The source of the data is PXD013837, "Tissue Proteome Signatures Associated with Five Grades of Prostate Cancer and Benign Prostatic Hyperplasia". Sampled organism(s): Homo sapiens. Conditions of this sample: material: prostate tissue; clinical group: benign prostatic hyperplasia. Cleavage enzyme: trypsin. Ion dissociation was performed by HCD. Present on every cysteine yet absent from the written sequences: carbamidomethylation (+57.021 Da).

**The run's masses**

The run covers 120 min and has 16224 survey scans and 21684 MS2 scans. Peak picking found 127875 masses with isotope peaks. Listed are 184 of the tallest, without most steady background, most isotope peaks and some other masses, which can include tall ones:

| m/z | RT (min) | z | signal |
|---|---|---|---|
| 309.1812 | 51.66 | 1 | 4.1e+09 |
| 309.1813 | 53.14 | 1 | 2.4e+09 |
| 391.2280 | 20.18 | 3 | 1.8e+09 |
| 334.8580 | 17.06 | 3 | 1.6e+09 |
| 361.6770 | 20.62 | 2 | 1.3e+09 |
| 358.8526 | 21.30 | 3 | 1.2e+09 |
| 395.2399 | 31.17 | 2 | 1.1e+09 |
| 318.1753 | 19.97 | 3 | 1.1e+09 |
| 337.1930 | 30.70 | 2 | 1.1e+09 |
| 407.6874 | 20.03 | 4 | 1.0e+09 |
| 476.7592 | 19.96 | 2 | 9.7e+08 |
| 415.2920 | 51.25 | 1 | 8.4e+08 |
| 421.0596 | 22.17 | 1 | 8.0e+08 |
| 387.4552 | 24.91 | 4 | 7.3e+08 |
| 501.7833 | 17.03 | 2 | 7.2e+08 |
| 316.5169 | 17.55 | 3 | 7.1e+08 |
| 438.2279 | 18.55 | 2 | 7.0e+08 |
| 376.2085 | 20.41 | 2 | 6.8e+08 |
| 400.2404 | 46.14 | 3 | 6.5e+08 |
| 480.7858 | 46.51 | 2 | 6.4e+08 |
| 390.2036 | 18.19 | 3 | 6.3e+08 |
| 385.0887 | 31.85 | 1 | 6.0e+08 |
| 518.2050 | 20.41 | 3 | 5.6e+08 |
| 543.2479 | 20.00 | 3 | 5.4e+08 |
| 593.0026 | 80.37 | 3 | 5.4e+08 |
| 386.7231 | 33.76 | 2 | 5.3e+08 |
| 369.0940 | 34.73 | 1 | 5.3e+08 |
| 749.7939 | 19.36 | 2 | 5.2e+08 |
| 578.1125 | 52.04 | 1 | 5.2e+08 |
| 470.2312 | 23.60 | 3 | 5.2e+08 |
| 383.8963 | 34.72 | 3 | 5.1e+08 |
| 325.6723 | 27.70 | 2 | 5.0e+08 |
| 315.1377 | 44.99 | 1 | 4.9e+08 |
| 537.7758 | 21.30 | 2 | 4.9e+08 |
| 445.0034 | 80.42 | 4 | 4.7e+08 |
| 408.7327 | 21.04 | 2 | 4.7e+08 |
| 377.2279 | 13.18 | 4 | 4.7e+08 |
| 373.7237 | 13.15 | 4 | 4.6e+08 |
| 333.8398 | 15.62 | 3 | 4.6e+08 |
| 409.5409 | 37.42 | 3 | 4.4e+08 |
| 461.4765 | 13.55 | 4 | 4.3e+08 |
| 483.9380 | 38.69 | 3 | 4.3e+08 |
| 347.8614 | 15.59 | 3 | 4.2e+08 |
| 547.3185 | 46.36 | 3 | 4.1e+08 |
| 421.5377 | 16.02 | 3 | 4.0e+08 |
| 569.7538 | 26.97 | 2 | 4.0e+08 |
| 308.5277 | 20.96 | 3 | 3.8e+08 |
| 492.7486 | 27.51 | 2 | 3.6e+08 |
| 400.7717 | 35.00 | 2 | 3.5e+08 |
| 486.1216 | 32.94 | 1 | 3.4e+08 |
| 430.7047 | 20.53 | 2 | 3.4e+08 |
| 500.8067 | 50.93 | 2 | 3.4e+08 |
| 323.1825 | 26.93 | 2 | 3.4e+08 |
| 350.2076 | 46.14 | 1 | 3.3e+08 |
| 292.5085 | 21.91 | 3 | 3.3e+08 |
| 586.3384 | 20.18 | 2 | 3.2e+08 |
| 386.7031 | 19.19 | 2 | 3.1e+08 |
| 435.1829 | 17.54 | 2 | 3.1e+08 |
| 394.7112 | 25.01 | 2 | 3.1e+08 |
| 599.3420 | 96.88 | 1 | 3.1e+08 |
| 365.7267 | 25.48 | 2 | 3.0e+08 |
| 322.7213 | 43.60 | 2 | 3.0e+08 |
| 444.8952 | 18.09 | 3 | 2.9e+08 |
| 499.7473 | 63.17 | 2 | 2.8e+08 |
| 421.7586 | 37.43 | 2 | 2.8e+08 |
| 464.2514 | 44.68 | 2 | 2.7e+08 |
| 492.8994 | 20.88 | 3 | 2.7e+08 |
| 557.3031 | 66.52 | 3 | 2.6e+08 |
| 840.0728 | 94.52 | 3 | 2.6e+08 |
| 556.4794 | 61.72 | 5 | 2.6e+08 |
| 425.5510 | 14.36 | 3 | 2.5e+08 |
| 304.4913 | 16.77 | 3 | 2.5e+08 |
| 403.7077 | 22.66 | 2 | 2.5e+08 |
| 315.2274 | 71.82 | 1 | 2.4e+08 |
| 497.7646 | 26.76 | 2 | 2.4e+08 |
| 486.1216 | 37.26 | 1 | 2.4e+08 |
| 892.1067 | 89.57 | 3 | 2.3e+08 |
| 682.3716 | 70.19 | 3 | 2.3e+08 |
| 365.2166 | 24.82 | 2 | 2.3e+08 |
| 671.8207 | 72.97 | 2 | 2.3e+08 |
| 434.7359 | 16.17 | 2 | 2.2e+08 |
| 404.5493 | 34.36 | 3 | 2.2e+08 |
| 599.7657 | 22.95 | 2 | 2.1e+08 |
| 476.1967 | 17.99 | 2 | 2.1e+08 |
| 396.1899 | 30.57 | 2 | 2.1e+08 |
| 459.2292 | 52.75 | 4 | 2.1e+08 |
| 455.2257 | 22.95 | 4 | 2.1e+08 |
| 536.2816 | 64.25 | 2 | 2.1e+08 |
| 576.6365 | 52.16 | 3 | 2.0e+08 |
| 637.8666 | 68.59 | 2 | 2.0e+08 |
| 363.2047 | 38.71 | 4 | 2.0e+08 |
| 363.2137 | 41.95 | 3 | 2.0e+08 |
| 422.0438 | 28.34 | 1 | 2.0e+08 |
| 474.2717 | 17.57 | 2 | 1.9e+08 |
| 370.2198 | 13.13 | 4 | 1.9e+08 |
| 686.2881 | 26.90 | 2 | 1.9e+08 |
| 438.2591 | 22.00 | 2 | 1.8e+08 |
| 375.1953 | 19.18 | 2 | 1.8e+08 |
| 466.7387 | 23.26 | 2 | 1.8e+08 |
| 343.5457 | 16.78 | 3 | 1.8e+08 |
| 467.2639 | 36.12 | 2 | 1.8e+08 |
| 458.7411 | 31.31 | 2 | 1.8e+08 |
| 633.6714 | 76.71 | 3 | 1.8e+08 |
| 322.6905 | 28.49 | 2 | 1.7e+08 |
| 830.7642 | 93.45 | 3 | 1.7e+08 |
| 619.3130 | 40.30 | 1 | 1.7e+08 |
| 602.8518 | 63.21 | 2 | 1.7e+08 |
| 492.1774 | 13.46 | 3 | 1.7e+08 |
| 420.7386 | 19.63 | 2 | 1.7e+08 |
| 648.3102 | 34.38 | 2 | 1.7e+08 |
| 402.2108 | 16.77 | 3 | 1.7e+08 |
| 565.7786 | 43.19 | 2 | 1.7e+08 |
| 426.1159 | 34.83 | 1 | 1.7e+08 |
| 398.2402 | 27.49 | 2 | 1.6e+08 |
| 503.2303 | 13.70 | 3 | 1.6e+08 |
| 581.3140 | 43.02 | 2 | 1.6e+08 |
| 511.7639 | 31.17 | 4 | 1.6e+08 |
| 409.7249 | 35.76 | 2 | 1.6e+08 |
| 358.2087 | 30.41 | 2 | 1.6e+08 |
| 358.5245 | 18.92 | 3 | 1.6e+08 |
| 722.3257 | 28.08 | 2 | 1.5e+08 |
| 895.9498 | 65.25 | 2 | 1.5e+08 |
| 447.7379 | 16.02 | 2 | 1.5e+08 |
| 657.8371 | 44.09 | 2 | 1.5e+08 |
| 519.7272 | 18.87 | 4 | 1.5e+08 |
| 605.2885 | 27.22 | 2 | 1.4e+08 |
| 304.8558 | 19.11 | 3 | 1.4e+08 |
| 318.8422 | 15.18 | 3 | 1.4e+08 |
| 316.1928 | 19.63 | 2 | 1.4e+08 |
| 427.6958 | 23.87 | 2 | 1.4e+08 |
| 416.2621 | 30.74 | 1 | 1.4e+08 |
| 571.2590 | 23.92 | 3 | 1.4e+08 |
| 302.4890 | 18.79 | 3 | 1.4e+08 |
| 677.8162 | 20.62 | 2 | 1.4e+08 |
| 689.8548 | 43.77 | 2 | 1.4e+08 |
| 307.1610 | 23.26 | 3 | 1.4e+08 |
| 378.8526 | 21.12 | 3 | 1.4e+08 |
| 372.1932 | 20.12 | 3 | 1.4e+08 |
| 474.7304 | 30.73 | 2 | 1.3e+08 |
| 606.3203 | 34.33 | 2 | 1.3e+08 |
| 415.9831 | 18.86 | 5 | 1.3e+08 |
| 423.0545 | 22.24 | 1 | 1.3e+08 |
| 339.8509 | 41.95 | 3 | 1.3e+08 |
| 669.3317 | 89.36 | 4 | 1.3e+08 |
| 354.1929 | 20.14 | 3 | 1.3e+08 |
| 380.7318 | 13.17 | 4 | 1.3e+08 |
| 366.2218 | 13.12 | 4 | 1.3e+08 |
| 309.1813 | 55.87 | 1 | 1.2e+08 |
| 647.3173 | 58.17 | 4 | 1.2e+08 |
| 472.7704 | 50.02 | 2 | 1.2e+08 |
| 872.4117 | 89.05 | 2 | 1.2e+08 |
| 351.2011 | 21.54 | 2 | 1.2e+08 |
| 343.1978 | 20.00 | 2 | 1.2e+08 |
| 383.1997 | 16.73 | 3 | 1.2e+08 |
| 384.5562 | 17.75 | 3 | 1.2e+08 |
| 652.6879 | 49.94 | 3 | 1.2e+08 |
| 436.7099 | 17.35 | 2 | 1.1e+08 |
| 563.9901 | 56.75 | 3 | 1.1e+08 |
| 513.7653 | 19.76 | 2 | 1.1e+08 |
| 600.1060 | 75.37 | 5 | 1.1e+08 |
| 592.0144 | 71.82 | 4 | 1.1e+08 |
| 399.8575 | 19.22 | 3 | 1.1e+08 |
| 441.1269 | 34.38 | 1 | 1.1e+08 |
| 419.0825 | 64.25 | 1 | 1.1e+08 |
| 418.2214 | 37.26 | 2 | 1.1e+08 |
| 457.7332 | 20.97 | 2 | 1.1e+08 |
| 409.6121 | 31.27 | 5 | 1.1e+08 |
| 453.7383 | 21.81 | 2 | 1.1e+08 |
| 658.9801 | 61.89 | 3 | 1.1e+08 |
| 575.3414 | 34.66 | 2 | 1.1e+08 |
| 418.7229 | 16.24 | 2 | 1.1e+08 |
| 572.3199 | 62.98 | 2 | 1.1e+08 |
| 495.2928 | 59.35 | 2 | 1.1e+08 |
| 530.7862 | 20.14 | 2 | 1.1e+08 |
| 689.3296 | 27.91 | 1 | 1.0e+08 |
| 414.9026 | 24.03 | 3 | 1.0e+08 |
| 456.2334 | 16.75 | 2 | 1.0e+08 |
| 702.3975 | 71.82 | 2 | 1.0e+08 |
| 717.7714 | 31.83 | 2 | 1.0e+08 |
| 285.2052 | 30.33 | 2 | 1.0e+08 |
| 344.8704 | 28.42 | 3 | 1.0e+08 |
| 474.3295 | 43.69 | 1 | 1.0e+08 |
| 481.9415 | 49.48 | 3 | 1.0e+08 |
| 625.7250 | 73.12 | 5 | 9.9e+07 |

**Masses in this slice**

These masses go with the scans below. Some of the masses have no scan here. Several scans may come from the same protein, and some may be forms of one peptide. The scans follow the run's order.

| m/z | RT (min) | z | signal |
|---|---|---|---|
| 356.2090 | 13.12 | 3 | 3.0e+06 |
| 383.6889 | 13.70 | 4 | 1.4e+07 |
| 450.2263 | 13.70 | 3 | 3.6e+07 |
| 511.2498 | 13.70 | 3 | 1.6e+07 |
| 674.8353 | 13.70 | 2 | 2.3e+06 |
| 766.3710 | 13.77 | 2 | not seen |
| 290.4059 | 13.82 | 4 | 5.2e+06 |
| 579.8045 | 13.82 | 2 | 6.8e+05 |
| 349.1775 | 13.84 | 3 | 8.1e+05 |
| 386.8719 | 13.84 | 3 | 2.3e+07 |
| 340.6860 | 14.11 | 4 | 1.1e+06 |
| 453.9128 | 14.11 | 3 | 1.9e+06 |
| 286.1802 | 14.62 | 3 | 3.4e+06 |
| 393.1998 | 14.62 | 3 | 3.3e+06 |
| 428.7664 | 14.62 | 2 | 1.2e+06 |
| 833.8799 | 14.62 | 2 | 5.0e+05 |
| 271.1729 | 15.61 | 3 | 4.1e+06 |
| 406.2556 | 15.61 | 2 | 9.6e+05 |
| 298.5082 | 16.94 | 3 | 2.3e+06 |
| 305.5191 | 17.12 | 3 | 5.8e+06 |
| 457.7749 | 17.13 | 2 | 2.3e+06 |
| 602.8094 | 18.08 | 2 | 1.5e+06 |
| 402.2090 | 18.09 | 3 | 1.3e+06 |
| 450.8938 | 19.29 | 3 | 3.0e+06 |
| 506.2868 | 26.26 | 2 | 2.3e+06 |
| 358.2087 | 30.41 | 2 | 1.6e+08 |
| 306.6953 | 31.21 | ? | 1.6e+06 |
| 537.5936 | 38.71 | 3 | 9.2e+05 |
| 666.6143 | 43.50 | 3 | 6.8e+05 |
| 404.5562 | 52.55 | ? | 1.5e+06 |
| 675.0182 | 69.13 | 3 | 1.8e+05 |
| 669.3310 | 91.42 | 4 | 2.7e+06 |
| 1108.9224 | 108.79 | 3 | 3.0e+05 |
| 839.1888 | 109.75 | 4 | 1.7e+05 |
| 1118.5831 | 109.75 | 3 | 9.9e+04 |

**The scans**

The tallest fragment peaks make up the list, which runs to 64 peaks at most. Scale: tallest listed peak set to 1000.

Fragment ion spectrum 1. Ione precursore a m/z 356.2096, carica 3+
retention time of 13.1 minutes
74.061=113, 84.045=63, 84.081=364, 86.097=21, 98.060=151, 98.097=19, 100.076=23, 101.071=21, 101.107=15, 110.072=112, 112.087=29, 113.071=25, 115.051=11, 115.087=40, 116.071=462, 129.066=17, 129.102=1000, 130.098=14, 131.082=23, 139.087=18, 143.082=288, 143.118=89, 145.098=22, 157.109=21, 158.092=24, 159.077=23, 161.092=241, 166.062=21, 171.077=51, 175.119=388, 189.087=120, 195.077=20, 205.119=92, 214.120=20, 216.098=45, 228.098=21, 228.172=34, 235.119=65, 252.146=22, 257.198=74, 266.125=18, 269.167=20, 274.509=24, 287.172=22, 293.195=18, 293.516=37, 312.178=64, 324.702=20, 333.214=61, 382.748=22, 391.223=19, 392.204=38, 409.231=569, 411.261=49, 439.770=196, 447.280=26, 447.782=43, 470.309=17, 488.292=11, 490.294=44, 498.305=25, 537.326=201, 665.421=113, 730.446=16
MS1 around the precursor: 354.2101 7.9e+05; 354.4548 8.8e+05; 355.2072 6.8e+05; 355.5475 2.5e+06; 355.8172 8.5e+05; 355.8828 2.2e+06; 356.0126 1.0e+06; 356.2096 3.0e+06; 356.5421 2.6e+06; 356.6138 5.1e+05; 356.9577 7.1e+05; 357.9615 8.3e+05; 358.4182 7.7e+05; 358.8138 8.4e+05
ID: not identified

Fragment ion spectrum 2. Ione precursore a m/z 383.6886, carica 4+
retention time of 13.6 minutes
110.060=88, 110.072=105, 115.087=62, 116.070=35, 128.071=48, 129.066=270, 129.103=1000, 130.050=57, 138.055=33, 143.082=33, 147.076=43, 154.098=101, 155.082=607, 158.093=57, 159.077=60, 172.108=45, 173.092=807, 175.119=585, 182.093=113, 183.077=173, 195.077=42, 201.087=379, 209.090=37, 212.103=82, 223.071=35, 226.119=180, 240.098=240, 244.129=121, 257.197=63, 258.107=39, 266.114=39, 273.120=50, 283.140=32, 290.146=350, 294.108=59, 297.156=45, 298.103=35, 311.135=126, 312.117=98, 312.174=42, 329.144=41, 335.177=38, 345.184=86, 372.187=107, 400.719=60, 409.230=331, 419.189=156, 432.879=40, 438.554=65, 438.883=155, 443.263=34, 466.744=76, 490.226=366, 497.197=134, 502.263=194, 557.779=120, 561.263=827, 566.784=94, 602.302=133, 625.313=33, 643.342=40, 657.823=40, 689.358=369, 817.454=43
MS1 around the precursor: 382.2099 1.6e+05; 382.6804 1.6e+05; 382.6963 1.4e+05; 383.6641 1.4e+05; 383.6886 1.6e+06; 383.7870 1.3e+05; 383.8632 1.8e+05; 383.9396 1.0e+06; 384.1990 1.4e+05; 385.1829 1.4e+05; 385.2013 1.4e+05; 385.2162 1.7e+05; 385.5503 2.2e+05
ID: AEQAEADKKAAEDR 99%
From: Tropomyosin alpha-1 chain (TPM1, P09493)
Peaks accounted for: y1 at 175.119 | y2 at 290.146 | y3 at 419.189 | y4 at 490.226 | y5 at 561.263 | y6 at 689.358 | y6++ at 345.184 | y7 at 817.454 | y7++ at 409.230 | y8++ at 466.744 | y9++ at 502.263 | y9+++ at 335.177 | y10++ at 566.784 | y11++ at 602.302 | b2 at 201.087 | b3 at 329.144 | y1-NH3 at 158.093 | y2-NH3 at 273.120 | y7-NH3++ at 400.719 | y10-H2O++ at 557.779 | y12-NH3++ at 657.823 | b2-H2O at 183.077 | b3-H2O at 311.135 | b3-NH3 at 312.117 | a2 at 173.092 | internal AA-CO at 115.087 | internal AA at 143.082 | internal EQ-H2O at 240.098 | internal DK at 244.129 | internal KK at 257.197 | internal EQ at 258.107 | internal ADKK at 443.263

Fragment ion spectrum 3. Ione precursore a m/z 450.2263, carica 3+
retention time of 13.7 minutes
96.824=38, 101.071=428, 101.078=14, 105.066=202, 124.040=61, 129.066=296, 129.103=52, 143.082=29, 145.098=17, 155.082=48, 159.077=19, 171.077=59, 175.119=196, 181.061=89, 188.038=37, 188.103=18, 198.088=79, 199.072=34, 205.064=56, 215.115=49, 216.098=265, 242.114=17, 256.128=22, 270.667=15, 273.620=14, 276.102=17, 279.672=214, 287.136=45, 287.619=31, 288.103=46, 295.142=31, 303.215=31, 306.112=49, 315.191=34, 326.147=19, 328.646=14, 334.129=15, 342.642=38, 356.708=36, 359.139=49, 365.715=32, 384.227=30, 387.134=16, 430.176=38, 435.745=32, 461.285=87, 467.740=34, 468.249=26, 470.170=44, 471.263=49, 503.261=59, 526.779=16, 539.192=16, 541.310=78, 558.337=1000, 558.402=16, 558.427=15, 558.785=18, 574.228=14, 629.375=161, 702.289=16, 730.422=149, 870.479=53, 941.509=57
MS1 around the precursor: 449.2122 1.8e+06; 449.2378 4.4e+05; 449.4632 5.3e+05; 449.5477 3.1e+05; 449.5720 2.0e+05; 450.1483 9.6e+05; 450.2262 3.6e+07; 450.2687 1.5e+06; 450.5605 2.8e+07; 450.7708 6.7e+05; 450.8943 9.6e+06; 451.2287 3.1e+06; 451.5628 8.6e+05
ID: GASQAGM[+15.9949]TAPGTKR 99%
From: Calponin-1 (CNN1, P51911)
Peaks accounted for: y1 at 175.119 | y2 at 303.215 | y4 at 461.285 | y5 at 558.337 | y5++ at 279.672 | y6 at 629.375 | y6++ at 315.191 | y7 at 730.422 | y7++ at 365.715 | y9++ at 467.740 | y10++ at 503.261 | b2 at 129.066 | b3 at 216.098 | y5-NH3 at 541.310 | y5-H2O++ at 270.667 | y7-H2O++ at 356.708 | y9-CH4SO at 870.479 | y9-CH4SO++ at 435.745 | y10-CH4SO++ at 471.263 | b3-H2O at 198.088 | b4-H2O at 326.147 | b8-H2O at 702.289 | a2 at 101.071 | a3 at 188.103 | internal PG at 155.082 | internal AS at 159.077 | internal GM[+15.9949] at 205.064 | internal PGT at 256.128 | internal AGM[+15.9949] at 276.102 | internal ASQ at 287.136 | internal GM[+15.9949]T-H2O at 288.103 | internal GM[+15.9949]T at 306.112 | internal PGTK at 384.227

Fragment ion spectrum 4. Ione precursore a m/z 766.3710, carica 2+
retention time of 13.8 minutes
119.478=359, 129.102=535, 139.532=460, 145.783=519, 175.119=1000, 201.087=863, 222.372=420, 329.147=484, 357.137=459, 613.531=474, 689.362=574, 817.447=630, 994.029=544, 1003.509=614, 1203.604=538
The same neutral mass as scan 2, in a different charge state and at about the same time. Shared peaks include scan 2's b2, b3, y1, y6 and y7.
ID: AEQAEADKKAAEDR 90%
From: Tropomyosin alpha-1 chain (TPM1, P09493)
Peaks accounted for: y1 at 175.119 | y6 at 689.362 | y7 at 817.447 | y9 at 1003.509 | y11 at 1203.604 | b2 at 201.087 | b3 at 329.147

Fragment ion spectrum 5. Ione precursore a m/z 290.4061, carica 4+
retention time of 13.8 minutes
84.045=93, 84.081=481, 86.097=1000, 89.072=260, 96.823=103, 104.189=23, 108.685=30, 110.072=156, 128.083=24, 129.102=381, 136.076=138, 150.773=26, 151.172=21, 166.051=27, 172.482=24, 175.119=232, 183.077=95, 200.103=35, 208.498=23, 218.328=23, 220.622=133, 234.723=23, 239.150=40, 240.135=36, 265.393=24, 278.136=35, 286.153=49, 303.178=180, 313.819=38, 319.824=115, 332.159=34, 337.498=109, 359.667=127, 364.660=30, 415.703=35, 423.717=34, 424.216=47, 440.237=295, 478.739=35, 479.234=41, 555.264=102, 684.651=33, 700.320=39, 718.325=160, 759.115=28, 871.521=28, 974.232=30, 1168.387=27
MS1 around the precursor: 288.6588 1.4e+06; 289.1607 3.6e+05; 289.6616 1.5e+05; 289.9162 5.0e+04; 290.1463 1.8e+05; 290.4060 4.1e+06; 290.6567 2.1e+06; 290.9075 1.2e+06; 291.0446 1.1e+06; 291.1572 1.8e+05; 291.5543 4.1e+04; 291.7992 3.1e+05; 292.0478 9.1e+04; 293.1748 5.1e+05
ID: LAQKYDHQR 99%
From: Calponin-1 (CNN1, P51911)
Peaks accounted for: y1 at 175.119 | y2 at 303.178 | y3 at 440.237 | y3++ at 220.622 | y4 at 555.264 | y4++ at 278.136 | y5 at 718.325 | y5++ at 359.667 | y6++ at 423.717 | b7+++ at 286.153 | y5-H2O at 700.320 | y7-H2O++ at 478.739 | y7-NH3++ at 479.234 | internal AQ at 200.103 | imm Q-NH3 at 84.045 | imm K-NH3 at 84.081 | imm L/I at 86.097 | imm H at 110.072 | imm Y at 136.076

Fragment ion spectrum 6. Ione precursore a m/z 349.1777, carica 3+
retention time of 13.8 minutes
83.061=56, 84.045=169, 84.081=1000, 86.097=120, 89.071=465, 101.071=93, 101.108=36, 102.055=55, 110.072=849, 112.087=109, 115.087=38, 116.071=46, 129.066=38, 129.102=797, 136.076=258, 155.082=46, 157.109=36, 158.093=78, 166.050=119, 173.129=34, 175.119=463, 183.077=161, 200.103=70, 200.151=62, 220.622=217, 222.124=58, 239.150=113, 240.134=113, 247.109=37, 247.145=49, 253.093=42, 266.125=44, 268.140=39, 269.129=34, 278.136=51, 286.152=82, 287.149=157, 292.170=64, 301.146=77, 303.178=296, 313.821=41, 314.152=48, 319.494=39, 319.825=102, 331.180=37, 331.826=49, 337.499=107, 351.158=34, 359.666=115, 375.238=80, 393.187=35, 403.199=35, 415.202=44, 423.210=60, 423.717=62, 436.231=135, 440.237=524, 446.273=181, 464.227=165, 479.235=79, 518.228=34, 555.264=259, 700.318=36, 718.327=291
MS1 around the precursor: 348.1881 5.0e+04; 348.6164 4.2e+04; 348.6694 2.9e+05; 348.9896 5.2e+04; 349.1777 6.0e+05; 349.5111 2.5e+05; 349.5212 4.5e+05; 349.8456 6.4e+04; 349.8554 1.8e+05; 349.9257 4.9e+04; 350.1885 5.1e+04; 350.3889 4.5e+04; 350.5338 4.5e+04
Relative to scan 5, the neutral mass is about 113.08 Da lighter. The two peak together, so the shorter may have broken off the longer in the ion source. Recurring here: that scan's y2, y3, y3++, y4, y4++, y5, y5++ and y6++.
ID: AQKYDHQR 99%
From: Calponin-1 (CNN1, P51911)
Peaks accounted for: y1 at 175.119 | y2 at 303.178 | y3 at 440.237 | y3++ at 220.622 | y4 at 555.264 | y4++ at 278.136 | y5 at 718.327 | y5++ at 359.666 | y6++ at 423.717 | b2 at 200.103 | y1-H2O at 157.109 | y1-NH3 at 158.093 | y2-NH3 at 286.152 | y3-NH3 at 423.210 | y4-H2O++ at 269.129 | y5-H2O at 700.318 | y6-NH3++ at 415.202 | y7-NH3++ at 479.235 | b2-NH3 at 183.077 | internal DH at 253.093 | internal HQ at 266.125 | imm Q-NH3 at 84.045 | imm K-NH3 at 84.081 | imm Q at 101.071 | imm K at 101.108 | imm H at 110.072 | imm R-NH3 at 112.087 | imm Y at 136.076

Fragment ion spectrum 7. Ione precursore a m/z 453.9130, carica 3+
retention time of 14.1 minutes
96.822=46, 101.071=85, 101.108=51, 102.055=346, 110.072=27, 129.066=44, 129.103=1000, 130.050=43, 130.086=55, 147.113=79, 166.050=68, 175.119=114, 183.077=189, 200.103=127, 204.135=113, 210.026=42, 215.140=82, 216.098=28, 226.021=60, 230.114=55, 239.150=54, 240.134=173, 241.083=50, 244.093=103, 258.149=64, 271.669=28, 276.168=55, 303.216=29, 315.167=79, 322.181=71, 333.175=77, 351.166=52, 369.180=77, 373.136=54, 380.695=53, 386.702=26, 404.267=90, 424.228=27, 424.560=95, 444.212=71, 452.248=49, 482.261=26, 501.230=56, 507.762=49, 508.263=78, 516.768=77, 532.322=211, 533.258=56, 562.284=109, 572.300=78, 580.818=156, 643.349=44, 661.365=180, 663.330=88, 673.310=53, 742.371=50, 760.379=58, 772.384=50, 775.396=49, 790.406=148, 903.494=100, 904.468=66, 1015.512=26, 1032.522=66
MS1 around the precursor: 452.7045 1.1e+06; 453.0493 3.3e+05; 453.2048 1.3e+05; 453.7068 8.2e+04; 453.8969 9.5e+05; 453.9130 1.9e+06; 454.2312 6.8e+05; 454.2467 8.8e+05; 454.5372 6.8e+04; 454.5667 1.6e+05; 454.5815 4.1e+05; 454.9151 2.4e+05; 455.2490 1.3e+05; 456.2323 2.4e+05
ID: AQKELEEQTRK 99%
From: Radixin (RDX, P35241)
Peaks accounted for: y1 at 147.113 | y2 at 303.216 | y3 at 404.267 | y4 at 532.322 | y5 at 661.365 | y6 at 790.406 | y7 at 903.494 | y7++ at 452.248 | y8 at 1032.522 | y8++ at 516.768 | y9++ at 580.818 | b2 at 200.103 | y1-H2O at 129.103 | y1-NH3 at 130.086 | y4-NH3++ at 258.149 | y5-H2O at 643.349 | y5-H2O++ at 322.181 | y6-H2O at 772.384 | y6-H2O++ at 386.702 | y8-NH3 at 1015.512 | y8-H2O++ at 507.762 | y8-NH3++ at 508.263 | y9-NH3++ at 572.300 | b2-NH3 at 183.077 | imm Q at 101.071 | imm K at 101.108 | imm E at 102.055

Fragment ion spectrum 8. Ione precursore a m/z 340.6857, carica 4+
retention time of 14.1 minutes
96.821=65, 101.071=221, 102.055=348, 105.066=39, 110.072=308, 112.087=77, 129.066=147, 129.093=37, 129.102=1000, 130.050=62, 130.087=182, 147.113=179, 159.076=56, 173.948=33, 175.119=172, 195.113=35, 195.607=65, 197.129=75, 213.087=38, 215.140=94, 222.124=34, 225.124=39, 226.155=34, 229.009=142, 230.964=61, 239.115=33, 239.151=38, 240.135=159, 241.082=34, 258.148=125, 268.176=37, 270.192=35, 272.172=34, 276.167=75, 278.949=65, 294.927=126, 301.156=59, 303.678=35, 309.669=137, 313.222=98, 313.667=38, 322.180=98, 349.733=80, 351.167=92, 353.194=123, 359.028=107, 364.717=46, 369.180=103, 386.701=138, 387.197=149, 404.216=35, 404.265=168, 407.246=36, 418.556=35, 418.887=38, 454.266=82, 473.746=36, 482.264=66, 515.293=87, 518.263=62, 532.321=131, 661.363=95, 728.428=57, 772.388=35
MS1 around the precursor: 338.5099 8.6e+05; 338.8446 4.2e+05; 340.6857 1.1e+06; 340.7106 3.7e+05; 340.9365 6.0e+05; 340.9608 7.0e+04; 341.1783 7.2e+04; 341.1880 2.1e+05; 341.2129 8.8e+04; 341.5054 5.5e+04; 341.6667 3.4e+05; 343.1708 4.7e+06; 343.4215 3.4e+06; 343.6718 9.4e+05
The same neutral mass as scan 7, in a different charge state and at about the same time. Recurring here: that scan's y1, y3, y4 and y5.
ID: AQKELEEQTRK 90%
From: Radixin (RDX, P35241)
Peaks accounted for: y1 at 147.113 | y3 at 404.265 | y4 at 532.321 | y5 at 661.363 | y1-H2O at 129.102 | y1-NH3 at 130.087 | y4-NH3 at 515.293 | y4-NH3++ at 258.148 | y5-H2O++ at 322.180 | y6-H2O at 772.388 | y6-H2O++ at 386.701 | y6-NH3++ at 387.197 | imm Q at 101.071 | imm E at 102.055 | imm R-NH3 at 112.087

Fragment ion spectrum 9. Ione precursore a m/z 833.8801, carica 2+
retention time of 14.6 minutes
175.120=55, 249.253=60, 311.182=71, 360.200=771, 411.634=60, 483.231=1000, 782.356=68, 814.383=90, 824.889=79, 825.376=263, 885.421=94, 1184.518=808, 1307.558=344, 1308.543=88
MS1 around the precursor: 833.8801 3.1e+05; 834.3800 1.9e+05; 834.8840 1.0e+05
ID: GPRGDP[+15.9949]GEAGPQGDQGR 40%
From: Collagen alpha-1(VI) chain (COL6A1, P12109), if the peptide is right
Peaks accounted for: y1 at 175.120 | y3 at 360.200 | y8 at 814.383 | y9 at 885.421 | y12 at 1184.518 | b3 at 311.182 | b5 at 483.231 | b8 at 782.356 | b14 at 1307.558 | parent-H2O++ at 824.889 | parent-NH3++ at 825.376

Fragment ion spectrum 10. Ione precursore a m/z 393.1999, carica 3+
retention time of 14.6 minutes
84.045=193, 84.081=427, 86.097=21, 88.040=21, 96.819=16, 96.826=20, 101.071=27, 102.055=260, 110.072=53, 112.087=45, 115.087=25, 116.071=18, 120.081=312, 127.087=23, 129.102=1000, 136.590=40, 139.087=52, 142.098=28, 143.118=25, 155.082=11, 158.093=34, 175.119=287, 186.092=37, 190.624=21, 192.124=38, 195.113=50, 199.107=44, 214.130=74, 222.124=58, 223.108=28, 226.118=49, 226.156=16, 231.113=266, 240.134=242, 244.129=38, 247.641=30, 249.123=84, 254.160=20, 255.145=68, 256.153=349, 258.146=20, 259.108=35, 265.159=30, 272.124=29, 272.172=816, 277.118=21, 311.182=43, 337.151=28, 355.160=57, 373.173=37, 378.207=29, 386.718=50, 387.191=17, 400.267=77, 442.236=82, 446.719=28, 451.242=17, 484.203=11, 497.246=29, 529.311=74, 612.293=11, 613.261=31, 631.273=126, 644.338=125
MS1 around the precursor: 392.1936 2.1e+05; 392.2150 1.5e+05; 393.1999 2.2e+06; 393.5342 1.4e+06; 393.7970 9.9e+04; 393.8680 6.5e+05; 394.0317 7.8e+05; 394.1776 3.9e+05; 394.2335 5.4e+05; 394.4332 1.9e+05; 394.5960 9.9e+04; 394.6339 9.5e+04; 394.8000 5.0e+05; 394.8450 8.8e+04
ID: EFEKDEKPR 99%
From: Peptidyl-prolyl cis-trans isomerase FKBP7 (FKBP7, Q9Y680)
Peaks accounted for: y1 at 175.119 | y2 at 272.172 | y2++ at 136.590 | y3 at 400.267 | y4 at 529.311 | y4++ at 265.159 | y5 at 644.338 | y6++ at 386.718 | y7++ at 451.242 | b2 at 277.118 | y1-NH3 at 158.093 | y2-H2O at 254.160 | y2-NH3 at 255.145 | y3-NH3++ at 192.124 | y4-H2O++ at 256.153 | y6-NH3++ at 378.207 | y7-H2O++ at 442.236 | b2-H2O at 259.108 | b5-H2O at 631.273 | a1 at 102.055 | a2 at 249.123 | internal KP at 226.156 | internal EK-H2O at 240.134 | internal KD at 244.129 | internal EK at 258.146 | internal EKD-H2O at 355.160 | internal EKD at 373.173 | imm E-H2O at 84.045 | imm K-NH3 at 84.081 | imm D at 88.040 | imm R-NH3 at 112.087 | imm F at 120.081

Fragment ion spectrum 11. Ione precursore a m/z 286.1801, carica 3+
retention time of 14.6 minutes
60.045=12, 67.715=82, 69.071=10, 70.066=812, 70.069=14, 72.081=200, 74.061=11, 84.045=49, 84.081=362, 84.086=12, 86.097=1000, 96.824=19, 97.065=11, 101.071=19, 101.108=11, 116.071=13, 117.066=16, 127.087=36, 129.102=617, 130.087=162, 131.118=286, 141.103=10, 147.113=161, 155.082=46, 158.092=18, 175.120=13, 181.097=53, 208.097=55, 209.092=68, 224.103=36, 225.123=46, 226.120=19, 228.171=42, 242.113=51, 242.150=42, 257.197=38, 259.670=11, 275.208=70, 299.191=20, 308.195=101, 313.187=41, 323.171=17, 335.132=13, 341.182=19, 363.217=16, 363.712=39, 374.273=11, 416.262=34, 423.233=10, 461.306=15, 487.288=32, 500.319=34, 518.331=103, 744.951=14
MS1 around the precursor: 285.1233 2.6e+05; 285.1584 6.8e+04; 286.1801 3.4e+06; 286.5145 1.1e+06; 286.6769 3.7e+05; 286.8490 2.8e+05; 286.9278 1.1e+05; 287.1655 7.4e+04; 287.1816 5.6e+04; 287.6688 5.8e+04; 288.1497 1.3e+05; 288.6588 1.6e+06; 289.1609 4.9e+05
ID: LQPGSVKK 99%
From: Calponin-1 (CNN1, P51911) (or a close relative)
Peaks accounted for: y1 at 147.113 | y1++ at 74.061 | y2 at 275.208 | y3 at 374.273 | y4 at 461.306 | y5 at 518.331 | y5++ at 259.670 | y6++ at 308.195 | b2 at 242.150 | y1-H2O at 129.102 | y1-NH3 at 130.087 | y2-H2O at 257.197 | y5-H2O at 500.319 | y6-H2O++ at 299.191 | y7-H2O++ at 363.217 | y7-NH3++ at 363.712 | b2-NH3 at 225.123 | internal PG-CO at 127.087 | internal PG at 155.082 | internal PGS-H2O at 224.103 | internal QP at 226.120 | internal VK at 228.171 | internal PGS at 242.113 | internal PGSV at 341.182 | imm S at 60.045 | imm P at 70.066 | imm V at 72.081 | imm Q-NH3 at 84.045 | imm K-NH3 at 84.081 | imm L/I at 86.097 | imm Q at 101.071 | imm K at 101.108

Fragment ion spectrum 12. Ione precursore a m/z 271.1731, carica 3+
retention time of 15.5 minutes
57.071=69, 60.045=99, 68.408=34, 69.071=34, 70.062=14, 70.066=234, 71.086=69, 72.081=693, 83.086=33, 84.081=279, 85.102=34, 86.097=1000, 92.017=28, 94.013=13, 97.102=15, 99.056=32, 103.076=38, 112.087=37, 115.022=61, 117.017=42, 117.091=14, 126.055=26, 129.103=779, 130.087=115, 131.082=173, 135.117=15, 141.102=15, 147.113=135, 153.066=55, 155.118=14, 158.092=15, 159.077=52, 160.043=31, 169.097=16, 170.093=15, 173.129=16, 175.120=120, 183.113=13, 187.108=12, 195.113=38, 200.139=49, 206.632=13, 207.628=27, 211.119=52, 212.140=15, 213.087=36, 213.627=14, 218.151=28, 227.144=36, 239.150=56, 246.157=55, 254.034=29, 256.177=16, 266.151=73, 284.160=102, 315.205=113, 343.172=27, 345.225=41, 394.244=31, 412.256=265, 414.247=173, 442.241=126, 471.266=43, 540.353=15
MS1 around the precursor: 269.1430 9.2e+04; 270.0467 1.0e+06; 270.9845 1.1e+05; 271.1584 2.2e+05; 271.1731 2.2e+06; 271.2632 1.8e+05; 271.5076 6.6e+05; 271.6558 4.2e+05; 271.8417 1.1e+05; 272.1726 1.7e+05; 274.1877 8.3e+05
ID: LSAKPPAK 99%
From: Non-histone chromosomal protein HMG-14 (HMGN1, P05114)
Peaks accounted for: y1 at 147.113 | y2 at 218.151 | y3 at 315.205 | y4 at 412.256 | y4++ at 206.632 | y5 at 540.353 | y1-H2O at 129.103 | y1-NH3 at 130.087 | y2-H2O at 200.139 | y4-H2O at 394.244 | b2-H2O at 183.113 | a2 at 173.129 | internal PPA at 266.151 | imm S at 60.045 | imm P at 70.066 | imm K-NH3 at 84.081 | imm L/I at 86.097

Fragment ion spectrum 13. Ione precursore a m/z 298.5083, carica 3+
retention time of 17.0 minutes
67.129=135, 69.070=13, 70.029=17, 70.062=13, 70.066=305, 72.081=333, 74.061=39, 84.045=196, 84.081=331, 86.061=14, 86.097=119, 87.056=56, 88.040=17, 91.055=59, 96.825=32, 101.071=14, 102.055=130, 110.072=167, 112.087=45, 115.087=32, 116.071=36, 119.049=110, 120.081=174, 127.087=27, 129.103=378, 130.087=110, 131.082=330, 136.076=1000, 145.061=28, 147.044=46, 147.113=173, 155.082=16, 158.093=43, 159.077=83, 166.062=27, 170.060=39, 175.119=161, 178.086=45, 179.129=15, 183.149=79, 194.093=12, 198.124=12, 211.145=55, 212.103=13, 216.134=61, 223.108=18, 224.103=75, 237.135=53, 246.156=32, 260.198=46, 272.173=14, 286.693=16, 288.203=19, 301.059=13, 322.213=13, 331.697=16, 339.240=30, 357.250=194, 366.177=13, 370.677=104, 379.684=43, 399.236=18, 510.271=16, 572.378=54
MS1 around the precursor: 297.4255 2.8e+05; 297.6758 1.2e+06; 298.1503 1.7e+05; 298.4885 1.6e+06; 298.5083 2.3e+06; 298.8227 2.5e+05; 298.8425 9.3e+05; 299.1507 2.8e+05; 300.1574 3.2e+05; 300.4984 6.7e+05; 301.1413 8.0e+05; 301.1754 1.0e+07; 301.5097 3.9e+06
ID: YSASKPLK 98%
From: Adenosylhomocysteinase (AHCY, P23526)
Peaks accounted for: y1 at 147.113 | y1++ at 74.061 | y2 at 260.198 | y3 at 357.250 | y3++ at 179.129 | y5 at 572.378 | y5++ at 286.693 | y6++ at 322.213 | y1-H2O at 129.103 | y1-NH3 at 130.087 | y3-H2O at 339.240 | a2 at 223.108 | imm P at 70.066 | imm K-NH3 at 84.081 | imm L/I at 86.097 | imm Y at 136.076

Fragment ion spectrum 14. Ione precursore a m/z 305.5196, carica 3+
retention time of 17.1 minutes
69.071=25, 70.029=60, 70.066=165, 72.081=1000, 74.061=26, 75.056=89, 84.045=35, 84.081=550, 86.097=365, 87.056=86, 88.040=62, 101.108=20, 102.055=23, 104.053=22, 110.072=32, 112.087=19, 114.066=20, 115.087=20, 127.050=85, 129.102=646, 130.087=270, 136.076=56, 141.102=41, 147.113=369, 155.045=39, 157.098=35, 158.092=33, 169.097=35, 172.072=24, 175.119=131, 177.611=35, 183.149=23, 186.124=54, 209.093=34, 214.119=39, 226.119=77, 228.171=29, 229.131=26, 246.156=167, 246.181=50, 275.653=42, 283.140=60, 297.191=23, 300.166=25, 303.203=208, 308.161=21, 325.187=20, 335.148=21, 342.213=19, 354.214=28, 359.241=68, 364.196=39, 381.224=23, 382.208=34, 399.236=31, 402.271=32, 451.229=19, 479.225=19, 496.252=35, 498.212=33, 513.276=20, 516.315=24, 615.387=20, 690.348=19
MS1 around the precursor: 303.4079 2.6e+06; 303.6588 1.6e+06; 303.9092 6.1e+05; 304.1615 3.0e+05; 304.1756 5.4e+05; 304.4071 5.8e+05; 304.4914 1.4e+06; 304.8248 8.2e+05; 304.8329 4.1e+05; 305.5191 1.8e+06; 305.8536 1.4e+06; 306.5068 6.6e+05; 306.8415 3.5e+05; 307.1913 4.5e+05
ID: GNKVNVGVK 99%
From: Calponin-1 (CNN1, P51911)
Peaks accounted for: y1 at 147.113 | y1++ at 74.061 | y2 at 246.181 | y3 at 303.203 | y4 at 402.271 | y5 at 516.315 | y6 at 615.387 | b2 at 172.072 | b3 at 300.166 | b4 at 399.236 | b5 at 513.276 | y1-H2O at 129.102 | y1-NH3 at 130.087 | y2-H2O at 228.171 | b2-NH3 at 155.045 | b3-NH3 at 283.140 | b4-H2O at 381.224 | b4-NH3 at 382.208 | b5-NH3 at 496.252 | internal NKV at 342.213 | imm V at 72.081 | imm K-NH3 at 84.081 | imm N at 87.056 | imm K at 101.108

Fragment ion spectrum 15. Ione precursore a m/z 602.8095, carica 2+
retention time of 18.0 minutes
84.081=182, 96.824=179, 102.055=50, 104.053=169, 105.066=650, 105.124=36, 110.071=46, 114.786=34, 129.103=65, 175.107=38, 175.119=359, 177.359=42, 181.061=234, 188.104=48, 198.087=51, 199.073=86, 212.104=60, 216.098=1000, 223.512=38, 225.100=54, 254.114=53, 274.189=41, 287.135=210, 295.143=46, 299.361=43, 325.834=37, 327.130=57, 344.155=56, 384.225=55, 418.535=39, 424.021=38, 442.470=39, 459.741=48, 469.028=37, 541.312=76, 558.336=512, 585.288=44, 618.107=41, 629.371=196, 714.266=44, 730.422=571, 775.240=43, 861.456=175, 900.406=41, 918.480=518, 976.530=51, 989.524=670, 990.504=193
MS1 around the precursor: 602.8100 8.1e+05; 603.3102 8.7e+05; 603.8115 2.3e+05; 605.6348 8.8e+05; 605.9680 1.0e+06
Against scan 3, the neutral mass is about 144.05 Da lighter. The peaks in common include that scan's y1, y5, y6 and y7.
ID: SQAGMTAPGTKR 99%
From: Calponin-1 (CNN1, P51911)
Peaks accounted for: y1 at 175.119 | y5 at 558.336 | y6 at 629.371 | y7 at 730.422 | y8 at 861.456 | y9 at 918.480 | y9++ at 459.741 | y10 at 989.524 | b2 at 216.098 | b3 at 287.135 | b4 at 344.155 | y5-NH3 at 541.312 | b2-H2O at 198.087 | b2-NH3 at 199.073 | b4-NH3 at 327.130 | a2 at 188.104 | internal PGTK at 384.225 | imm K-NH3 at 84.081 | imm M at 104.053

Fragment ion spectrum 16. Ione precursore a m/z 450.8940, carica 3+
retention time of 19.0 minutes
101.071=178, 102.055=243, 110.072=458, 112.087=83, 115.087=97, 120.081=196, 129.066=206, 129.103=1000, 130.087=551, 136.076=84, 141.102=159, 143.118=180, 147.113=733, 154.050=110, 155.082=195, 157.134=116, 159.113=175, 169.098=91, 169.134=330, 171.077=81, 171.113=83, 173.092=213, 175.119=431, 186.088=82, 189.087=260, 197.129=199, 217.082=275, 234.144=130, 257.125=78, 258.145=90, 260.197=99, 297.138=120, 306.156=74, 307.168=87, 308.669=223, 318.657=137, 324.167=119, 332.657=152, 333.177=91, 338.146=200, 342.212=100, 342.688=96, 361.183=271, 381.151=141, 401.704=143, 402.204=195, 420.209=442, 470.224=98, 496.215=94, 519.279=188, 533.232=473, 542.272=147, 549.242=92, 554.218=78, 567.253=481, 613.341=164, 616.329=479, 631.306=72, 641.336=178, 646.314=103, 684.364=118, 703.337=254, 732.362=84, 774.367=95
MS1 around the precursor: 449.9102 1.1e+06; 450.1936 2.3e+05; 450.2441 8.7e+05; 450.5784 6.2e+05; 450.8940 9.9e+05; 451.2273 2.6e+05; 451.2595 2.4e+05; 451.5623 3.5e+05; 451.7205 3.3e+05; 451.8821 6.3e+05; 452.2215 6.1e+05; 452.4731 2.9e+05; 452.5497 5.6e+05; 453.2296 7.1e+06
ID: KSEGLTQSMVDR 85%
From: KAT8 regulatory NSL complex subunit 3 (KANSL3, Q9P2N6)
Peaks accounted for: y1 at 175.119 | b3++ at 173.092 | b4 at 402.204 | b5++ at 258.145 | b6 at 616.329 | b6++ at 308.669 | imm Q at 101.071 | imm E at 102.055 | imm R-NH3 at 112.087

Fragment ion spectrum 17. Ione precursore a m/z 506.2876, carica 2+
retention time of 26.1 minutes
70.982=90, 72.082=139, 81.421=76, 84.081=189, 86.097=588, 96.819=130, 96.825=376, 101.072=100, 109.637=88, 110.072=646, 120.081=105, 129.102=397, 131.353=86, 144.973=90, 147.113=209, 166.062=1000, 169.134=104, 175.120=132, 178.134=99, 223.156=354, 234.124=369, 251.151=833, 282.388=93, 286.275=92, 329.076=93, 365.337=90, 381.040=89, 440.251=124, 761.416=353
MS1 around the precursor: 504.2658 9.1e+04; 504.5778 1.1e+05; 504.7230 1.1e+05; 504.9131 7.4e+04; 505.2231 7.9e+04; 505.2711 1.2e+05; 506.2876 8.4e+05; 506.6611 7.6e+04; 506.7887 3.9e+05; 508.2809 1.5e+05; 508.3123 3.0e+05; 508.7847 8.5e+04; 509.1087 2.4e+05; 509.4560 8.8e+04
ID: unassigned

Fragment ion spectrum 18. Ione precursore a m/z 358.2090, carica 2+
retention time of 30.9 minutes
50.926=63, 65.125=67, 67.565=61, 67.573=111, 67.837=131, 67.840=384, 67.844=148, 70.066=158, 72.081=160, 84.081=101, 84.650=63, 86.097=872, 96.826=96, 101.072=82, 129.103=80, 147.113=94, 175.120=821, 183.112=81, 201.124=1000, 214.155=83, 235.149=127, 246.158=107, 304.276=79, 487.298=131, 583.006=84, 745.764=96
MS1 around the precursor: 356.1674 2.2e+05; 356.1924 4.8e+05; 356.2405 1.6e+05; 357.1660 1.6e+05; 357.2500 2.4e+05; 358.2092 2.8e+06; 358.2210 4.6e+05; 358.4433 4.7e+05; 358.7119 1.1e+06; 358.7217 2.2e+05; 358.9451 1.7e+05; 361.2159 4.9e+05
ID: none found

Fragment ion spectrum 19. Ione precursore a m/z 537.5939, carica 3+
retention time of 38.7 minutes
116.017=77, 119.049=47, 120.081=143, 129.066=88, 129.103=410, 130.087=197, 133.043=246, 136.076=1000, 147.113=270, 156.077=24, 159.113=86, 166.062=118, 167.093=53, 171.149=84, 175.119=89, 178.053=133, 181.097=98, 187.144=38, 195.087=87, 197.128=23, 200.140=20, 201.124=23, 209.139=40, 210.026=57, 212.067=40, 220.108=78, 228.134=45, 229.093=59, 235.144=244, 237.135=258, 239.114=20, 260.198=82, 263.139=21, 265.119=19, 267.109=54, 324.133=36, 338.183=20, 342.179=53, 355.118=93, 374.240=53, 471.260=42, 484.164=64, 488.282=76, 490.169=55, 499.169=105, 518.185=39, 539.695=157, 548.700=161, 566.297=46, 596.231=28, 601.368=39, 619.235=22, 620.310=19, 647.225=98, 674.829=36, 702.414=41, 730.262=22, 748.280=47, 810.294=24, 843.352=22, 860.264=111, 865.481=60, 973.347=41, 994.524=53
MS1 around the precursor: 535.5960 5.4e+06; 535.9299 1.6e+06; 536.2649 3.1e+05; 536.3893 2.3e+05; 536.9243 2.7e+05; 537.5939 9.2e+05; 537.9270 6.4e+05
ID: VYCGHEYTINNLK 99%
From: Hydroxyacylglutathione hydrolase, mitochondrial (HAGH, Q16775)
Peaks accounted for: y1 at 147.113 | y2 at 260.198 | y3 at 374.240 | y4 at 488.282 | y5 at 601.368 | y6 at 702.414 | y7 at 865.481 | y8 at 994.524 | y9++ at 566.297 | b2 at 263.139 | y1-H2O at 129.103 | y1-NH3 at 130.087 | y4-NH3 at 471.260 | a2 at 235.144 | internal GHE at 324.133 | internal INN at 342.179 | internal CGH at 355.118 | internal CGHE at 484.164 | internal YCGH at 518.185 | imm C(cam) at 133.043 | imm Y at 136.076

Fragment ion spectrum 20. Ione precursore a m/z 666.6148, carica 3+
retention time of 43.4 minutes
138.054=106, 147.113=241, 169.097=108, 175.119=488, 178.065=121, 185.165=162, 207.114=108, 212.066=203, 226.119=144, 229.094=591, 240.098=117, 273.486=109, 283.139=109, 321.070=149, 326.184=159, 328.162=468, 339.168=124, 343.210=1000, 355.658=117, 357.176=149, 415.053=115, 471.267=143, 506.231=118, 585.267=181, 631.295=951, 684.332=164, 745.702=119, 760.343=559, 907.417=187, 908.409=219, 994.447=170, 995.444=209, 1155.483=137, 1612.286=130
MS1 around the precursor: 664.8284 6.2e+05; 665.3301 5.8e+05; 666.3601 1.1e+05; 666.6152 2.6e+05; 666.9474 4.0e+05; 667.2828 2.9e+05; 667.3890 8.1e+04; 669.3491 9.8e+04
ID: NNVEQVCCSFECQPAR 99%
From: Collagen alpha-1(VI) chain (COL6A1, P12109)
Peaks accounted for: y1 at 175.119 | y3 at 343.210 | y4 at 471.267 | y5 at 631.295 | y6 at 760.343 | y7 at 907.417 | y8 at 994.447 | b2 at 229.094 | b3 at 328.162 | b5 at 585.267 | b6 at 684.332 | y3-NH3 at 326.184 | b2-NH3 at 212.066 | internal PA at 169.097 | internal QP at 226.119 | internal CC at 321.070 | internal VEQ-H2O at 339.168 | internal VEQ at 357.176 | y8 13C at 995.444

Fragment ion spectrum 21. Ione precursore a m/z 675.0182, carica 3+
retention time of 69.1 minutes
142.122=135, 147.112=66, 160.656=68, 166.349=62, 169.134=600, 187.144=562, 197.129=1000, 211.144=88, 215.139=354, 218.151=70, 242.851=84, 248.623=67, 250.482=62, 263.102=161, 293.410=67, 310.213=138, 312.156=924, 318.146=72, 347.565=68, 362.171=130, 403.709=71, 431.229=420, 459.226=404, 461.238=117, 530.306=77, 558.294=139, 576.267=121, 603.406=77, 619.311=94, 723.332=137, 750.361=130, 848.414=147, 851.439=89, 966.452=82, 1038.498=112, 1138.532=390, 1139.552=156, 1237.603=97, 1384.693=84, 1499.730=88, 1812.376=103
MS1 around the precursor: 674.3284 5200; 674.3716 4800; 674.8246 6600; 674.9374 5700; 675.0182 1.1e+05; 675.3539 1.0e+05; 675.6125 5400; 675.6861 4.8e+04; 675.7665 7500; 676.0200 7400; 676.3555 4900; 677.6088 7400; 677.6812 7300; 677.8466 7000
ID: ITLPVDFVTADKFDENAK 99%
From: Phosphoglycerate kinase 1 (PGK1, P00558)
Peaks accounted for: y1 at 147.112 | y2 at 218.151 | y4 at 461.238 | y5 at 576.267 | y6 at 723.332 | y6++ at 362.171 | y7 at 851.439 | y8 at 966.452 | y10 at 1138.532 | y11 at 1237.603 | y11++ at 619.311 | y12 at 1384.693 | y13 at 1499.730 | y13++ at 750.361 | y15++ at 848.414 | b2 at 215.139 | b2-H2O at 197.129 | b3-H2O at 310.213 | a2 at 187.144 | internal LP at 211.144 | internal DF at 263.102 | internal PVD at 312.156 | internal PVDF at 459.226 | internal PVDFV at 558.294

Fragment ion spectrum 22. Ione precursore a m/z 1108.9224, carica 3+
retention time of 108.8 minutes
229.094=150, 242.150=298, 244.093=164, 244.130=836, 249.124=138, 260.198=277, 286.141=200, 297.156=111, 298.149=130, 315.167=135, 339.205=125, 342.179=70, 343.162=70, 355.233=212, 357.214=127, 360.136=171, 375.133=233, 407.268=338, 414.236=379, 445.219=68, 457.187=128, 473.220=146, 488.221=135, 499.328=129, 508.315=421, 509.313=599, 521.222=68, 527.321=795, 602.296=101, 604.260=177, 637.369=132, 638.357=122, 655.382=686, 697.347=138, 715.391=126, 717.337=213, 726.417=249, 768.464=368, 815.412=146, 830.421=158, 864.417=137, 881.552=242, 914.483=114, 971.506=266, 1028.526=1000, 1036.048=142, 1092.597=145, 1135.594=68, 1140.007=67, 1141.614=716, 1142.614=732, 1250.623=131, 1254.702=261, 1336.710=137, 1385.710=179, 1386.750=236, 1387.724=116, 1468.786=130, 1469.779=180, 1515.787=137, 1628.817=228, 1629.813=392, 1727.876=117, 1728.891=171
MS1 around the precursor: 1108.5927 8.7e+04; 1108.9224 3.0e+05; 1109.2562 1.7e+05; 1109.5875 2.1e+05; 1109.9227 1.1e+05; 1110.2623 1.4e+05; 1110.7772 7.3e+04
ID: VADKIQLINNMLDKVN[+0.9840]EMIIGGGMAFTFLK 60%; VADKIQLINN[+0.9840]MLDKVNEMIIGGGMAFTFLK 15%; VADKIQLIN[+0.9840]NMLDKVNEMIIGGGMAFTFLK 10%; VADKIQLINNMLDKVNEMIIGGGMAFTFLK as its M+1 isotope 5%
From: Phosphoglycerate kinase 1 (PGK1, P00558)
Peaks accounted for (best match): y2 at 260.198 | y3 at 407.268 | y4 at 508.315 | y6 at 726.417 | y8 at 914.483 | y9 at 971.506 | y10 at 1028.526 | y11 at 1141.614 | y12 at 1254.702 | y15 at 1629.813 | y15++ at 815.412 | y16 at 1728.891 | b3 at 286.141 | b4 at 414.236 | b5 at 527.321 | b6 at 655.382 | b7 at 768.464 | b8 at 881.552 | b13 at 1468.786 | b18++ at 1036.048 | b5-H2O at 509.313 | b6-H2O at 637.369 | b6-NH3 at 638.357 | b10-NH3 at 1092.597 | a5 at 499.328 | internal NN at 229.094 | internal IQ at 242.150 | internal DK at 244.130 | internal FT at 249.124 | internal ADK at 315.167 | internal INN at 342.179 | internal IQL at 355.233 | internal DKI at 357.214 | internal NNM at 360.136 | internal INNM at 473.220 | y11 13C at 1142.614 | b13 13C at 1469.779

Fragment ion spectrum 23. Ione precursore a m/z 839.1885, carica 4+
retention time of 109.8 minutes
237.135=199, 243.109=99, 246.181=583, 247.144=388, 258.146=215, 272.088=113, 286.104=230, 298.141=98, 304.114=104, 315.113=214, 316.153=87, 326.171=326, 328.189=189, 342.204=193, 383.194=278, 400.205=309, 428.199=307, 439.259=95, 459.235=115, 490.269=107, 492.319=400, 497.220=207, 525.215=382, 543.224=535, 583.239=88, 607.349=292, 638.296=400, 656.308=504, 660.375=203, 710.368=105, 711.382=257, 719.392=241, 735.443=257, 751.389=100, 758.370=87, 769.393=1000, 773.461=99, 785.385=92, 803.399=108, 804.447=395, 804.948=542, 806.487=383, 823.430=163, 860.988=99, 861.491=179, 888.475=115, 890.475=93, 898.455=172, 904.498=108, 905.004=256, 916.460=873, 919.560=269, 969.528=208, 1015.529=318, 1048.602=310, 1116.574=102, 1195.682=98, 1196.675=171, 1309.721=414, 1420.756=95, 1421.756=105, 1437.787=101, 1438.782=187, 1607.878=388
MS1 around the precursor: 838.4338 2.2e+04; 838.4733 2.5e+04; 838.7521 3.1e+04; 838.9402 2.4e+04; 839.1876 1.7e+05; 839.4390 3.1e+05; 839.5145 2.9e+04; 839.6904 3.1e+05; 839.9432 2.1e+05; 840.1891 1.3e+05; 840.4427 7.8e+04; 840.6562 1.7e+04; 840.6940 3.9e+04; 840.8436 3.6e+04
ID: CGPIDLLFVLDSSESIGLQNFEIAKDFVVK 99%
From: Collagen alpha-1(VI) chain (COL6A1, P12109)
Peaks accounted for: y2 at 246.181 | y4 at 492.319 | y5 at 607.349 | y6 at 735.443 | y7 at 806.487 | y8 at 919.560 | y9 at 1048.602 | y10 at 1195.682 | y11 at 1309.721 | y12 at 1437.787 | y12++ at 719.392 | y14 at 1607.878 | y14++ at 804.447 | y15++ at 860.988 | y16++ at 904.498 | b3 at 315.113 | b4 at 428.199 | b5 at 543.224 | b6 at 656.308 | b7 at 769.393 | b8 at 916.460 | b9 at 1015.529 | y12-NH3 at 1420.756 | b5-H2O at 525.215 | b6-H2O at 638.296 | b7-H2O at 751.389 | b8-H2O at 898.455 | a4 at 400.205 | internal QN at 243.109 | internal FV at 247.144 | internal SIG at 258.146 | internal SSE-H2O at 286.104 | internal LDS-H2O at 298.141 | internal SSE at 304.114 | internal LDS at 316.153 | internal PID at 326.171 | internal VLD at 328.189 | internal IDL at 342.204 | internal GPID at 383.194 | internal PIDL at 439.259 | internal KDFV at 490.269 | y14++ 13C at 804.948 | y15++ 13C at 861.491 | y12-NH3 13C at 1421.756

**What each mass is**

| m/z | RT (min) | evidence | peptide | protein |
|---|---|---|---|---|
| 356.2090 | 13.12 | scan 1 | unlabelled | - |
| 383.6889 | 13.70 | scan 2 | AEQAEADKKAAEDR | TPM1 |
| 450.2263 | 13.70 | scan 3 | GASQAGM[+15.9949]TAPGTKR | CNN1 |
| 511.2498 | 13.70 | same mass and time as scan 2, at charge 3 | AEQAEADKKAAEDR | TPM1 |
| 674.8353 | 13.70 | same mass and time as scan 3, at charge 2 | GASQAGM[+15.9949]TAPGTKR | CNN1 |
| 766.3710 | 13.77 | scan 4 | AEQAEADKKAAEDR | TPM1 |
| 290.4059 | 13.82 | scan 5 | LAQKYDHQR | CNN1 |
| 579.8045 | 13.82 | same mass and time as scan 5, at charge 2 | LAQKYDHQR | CNN1 |
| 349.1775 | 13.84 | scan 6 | AQKYDHQR | CNN1 |
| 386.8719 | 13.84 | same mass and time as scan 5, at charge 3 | LAQKYDHQR | CNN1 |
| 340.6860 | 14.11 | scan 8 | AQKELEEQTRK | RDX |
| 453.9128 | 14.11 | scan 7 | AQKELEEQTRK | RDX |
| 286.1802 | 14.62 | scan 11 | LQPGSVKK | CNN1 (or a close relative) |
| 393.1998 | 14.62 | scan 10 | EFEKDEKPR | FKBP7 |
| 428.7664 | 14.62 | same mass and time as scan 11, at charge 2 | LQPGSVKK | CNN1 (or a close relative) |
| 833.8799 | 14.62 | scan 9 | GPRGDP[+15.9949]GEAGPQGDQGR (only a guess) | COL6A1, if the peptide is right |
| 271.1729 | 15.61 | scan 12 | LSAKPPAK | HMGN1 |
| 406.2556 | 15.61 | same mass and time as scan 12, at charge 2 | LSAKPPAK | HMGN1 |
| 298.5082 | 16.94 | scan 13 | YSASKPLK | AHCY |
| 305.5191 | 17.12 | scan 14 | GNKVNVGVK | CNN1 |
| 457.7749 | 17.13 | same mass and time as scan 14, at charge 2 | GNKVNVGVK | CNN1 |
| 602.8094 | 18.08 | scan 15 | SQAGMTAPGTKR | CNN1 |
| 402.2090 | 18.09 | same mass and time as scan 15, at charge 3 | SQAGMTAPGTKR | CNN1 |
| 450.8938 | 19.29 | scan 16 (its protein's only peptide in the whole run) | KSEGLTQSMVDR | KANSL3 (rests on one peptide) |
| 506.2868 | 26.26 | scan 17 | unlabelled | - |
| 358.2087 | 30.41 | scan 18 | unlabelled | - |
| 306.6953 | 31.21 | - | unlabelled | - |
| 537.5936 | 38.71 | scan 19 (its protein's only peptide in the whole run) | VYCGHEYTINNLK | HAGH (rests on one peptide) |
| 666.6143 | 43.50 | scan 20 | NNVEQVCCSFECQPAR | COL6A1 |
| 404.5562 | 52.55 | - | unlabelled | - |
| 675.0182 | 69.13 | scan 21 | ITLPVDFVTADKFDENAK | PGK1 |
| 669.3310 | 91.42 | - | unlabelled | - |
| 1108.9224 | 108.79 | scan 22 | VADKIQLINNMLDKVN[+0.9840]EMIIGGGMAFTFLK (modification uncertain) | PGK1 |
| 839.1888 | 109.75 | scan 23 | CGPIDLLFVLDSSESIGLQNFEIAKDFVVK | COL6A1 |
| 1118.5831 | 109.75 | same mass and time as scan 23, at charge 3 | CGPIDLLFVLDSSESIGLQNFEIAKDFVVK | COL6A1 |

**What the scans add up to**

- Scans 3, 5, 6, 11, 14 and 15: 6 peptides of Calponin-1 (CNN1, P51911). These scans cover residues 22-30, 67-74, 135-143 and 213-226 of its 297 residues. 1 of the peptides could also come from a close relative.
- Scans 20 and 23: 2 peptides of Collagen alpha-1(VI) chain (COL6A1, P12109). These scans cover residues 241-256 and 611-640 of its 1028 residues. Scan 9 may belong here too.
- Scans 21 and 22: 2 peptides of Phosphoglycerate kinase 1 (PGK1, P00558). These scans cover residues 217-246 and 280-297 of its 417 residues.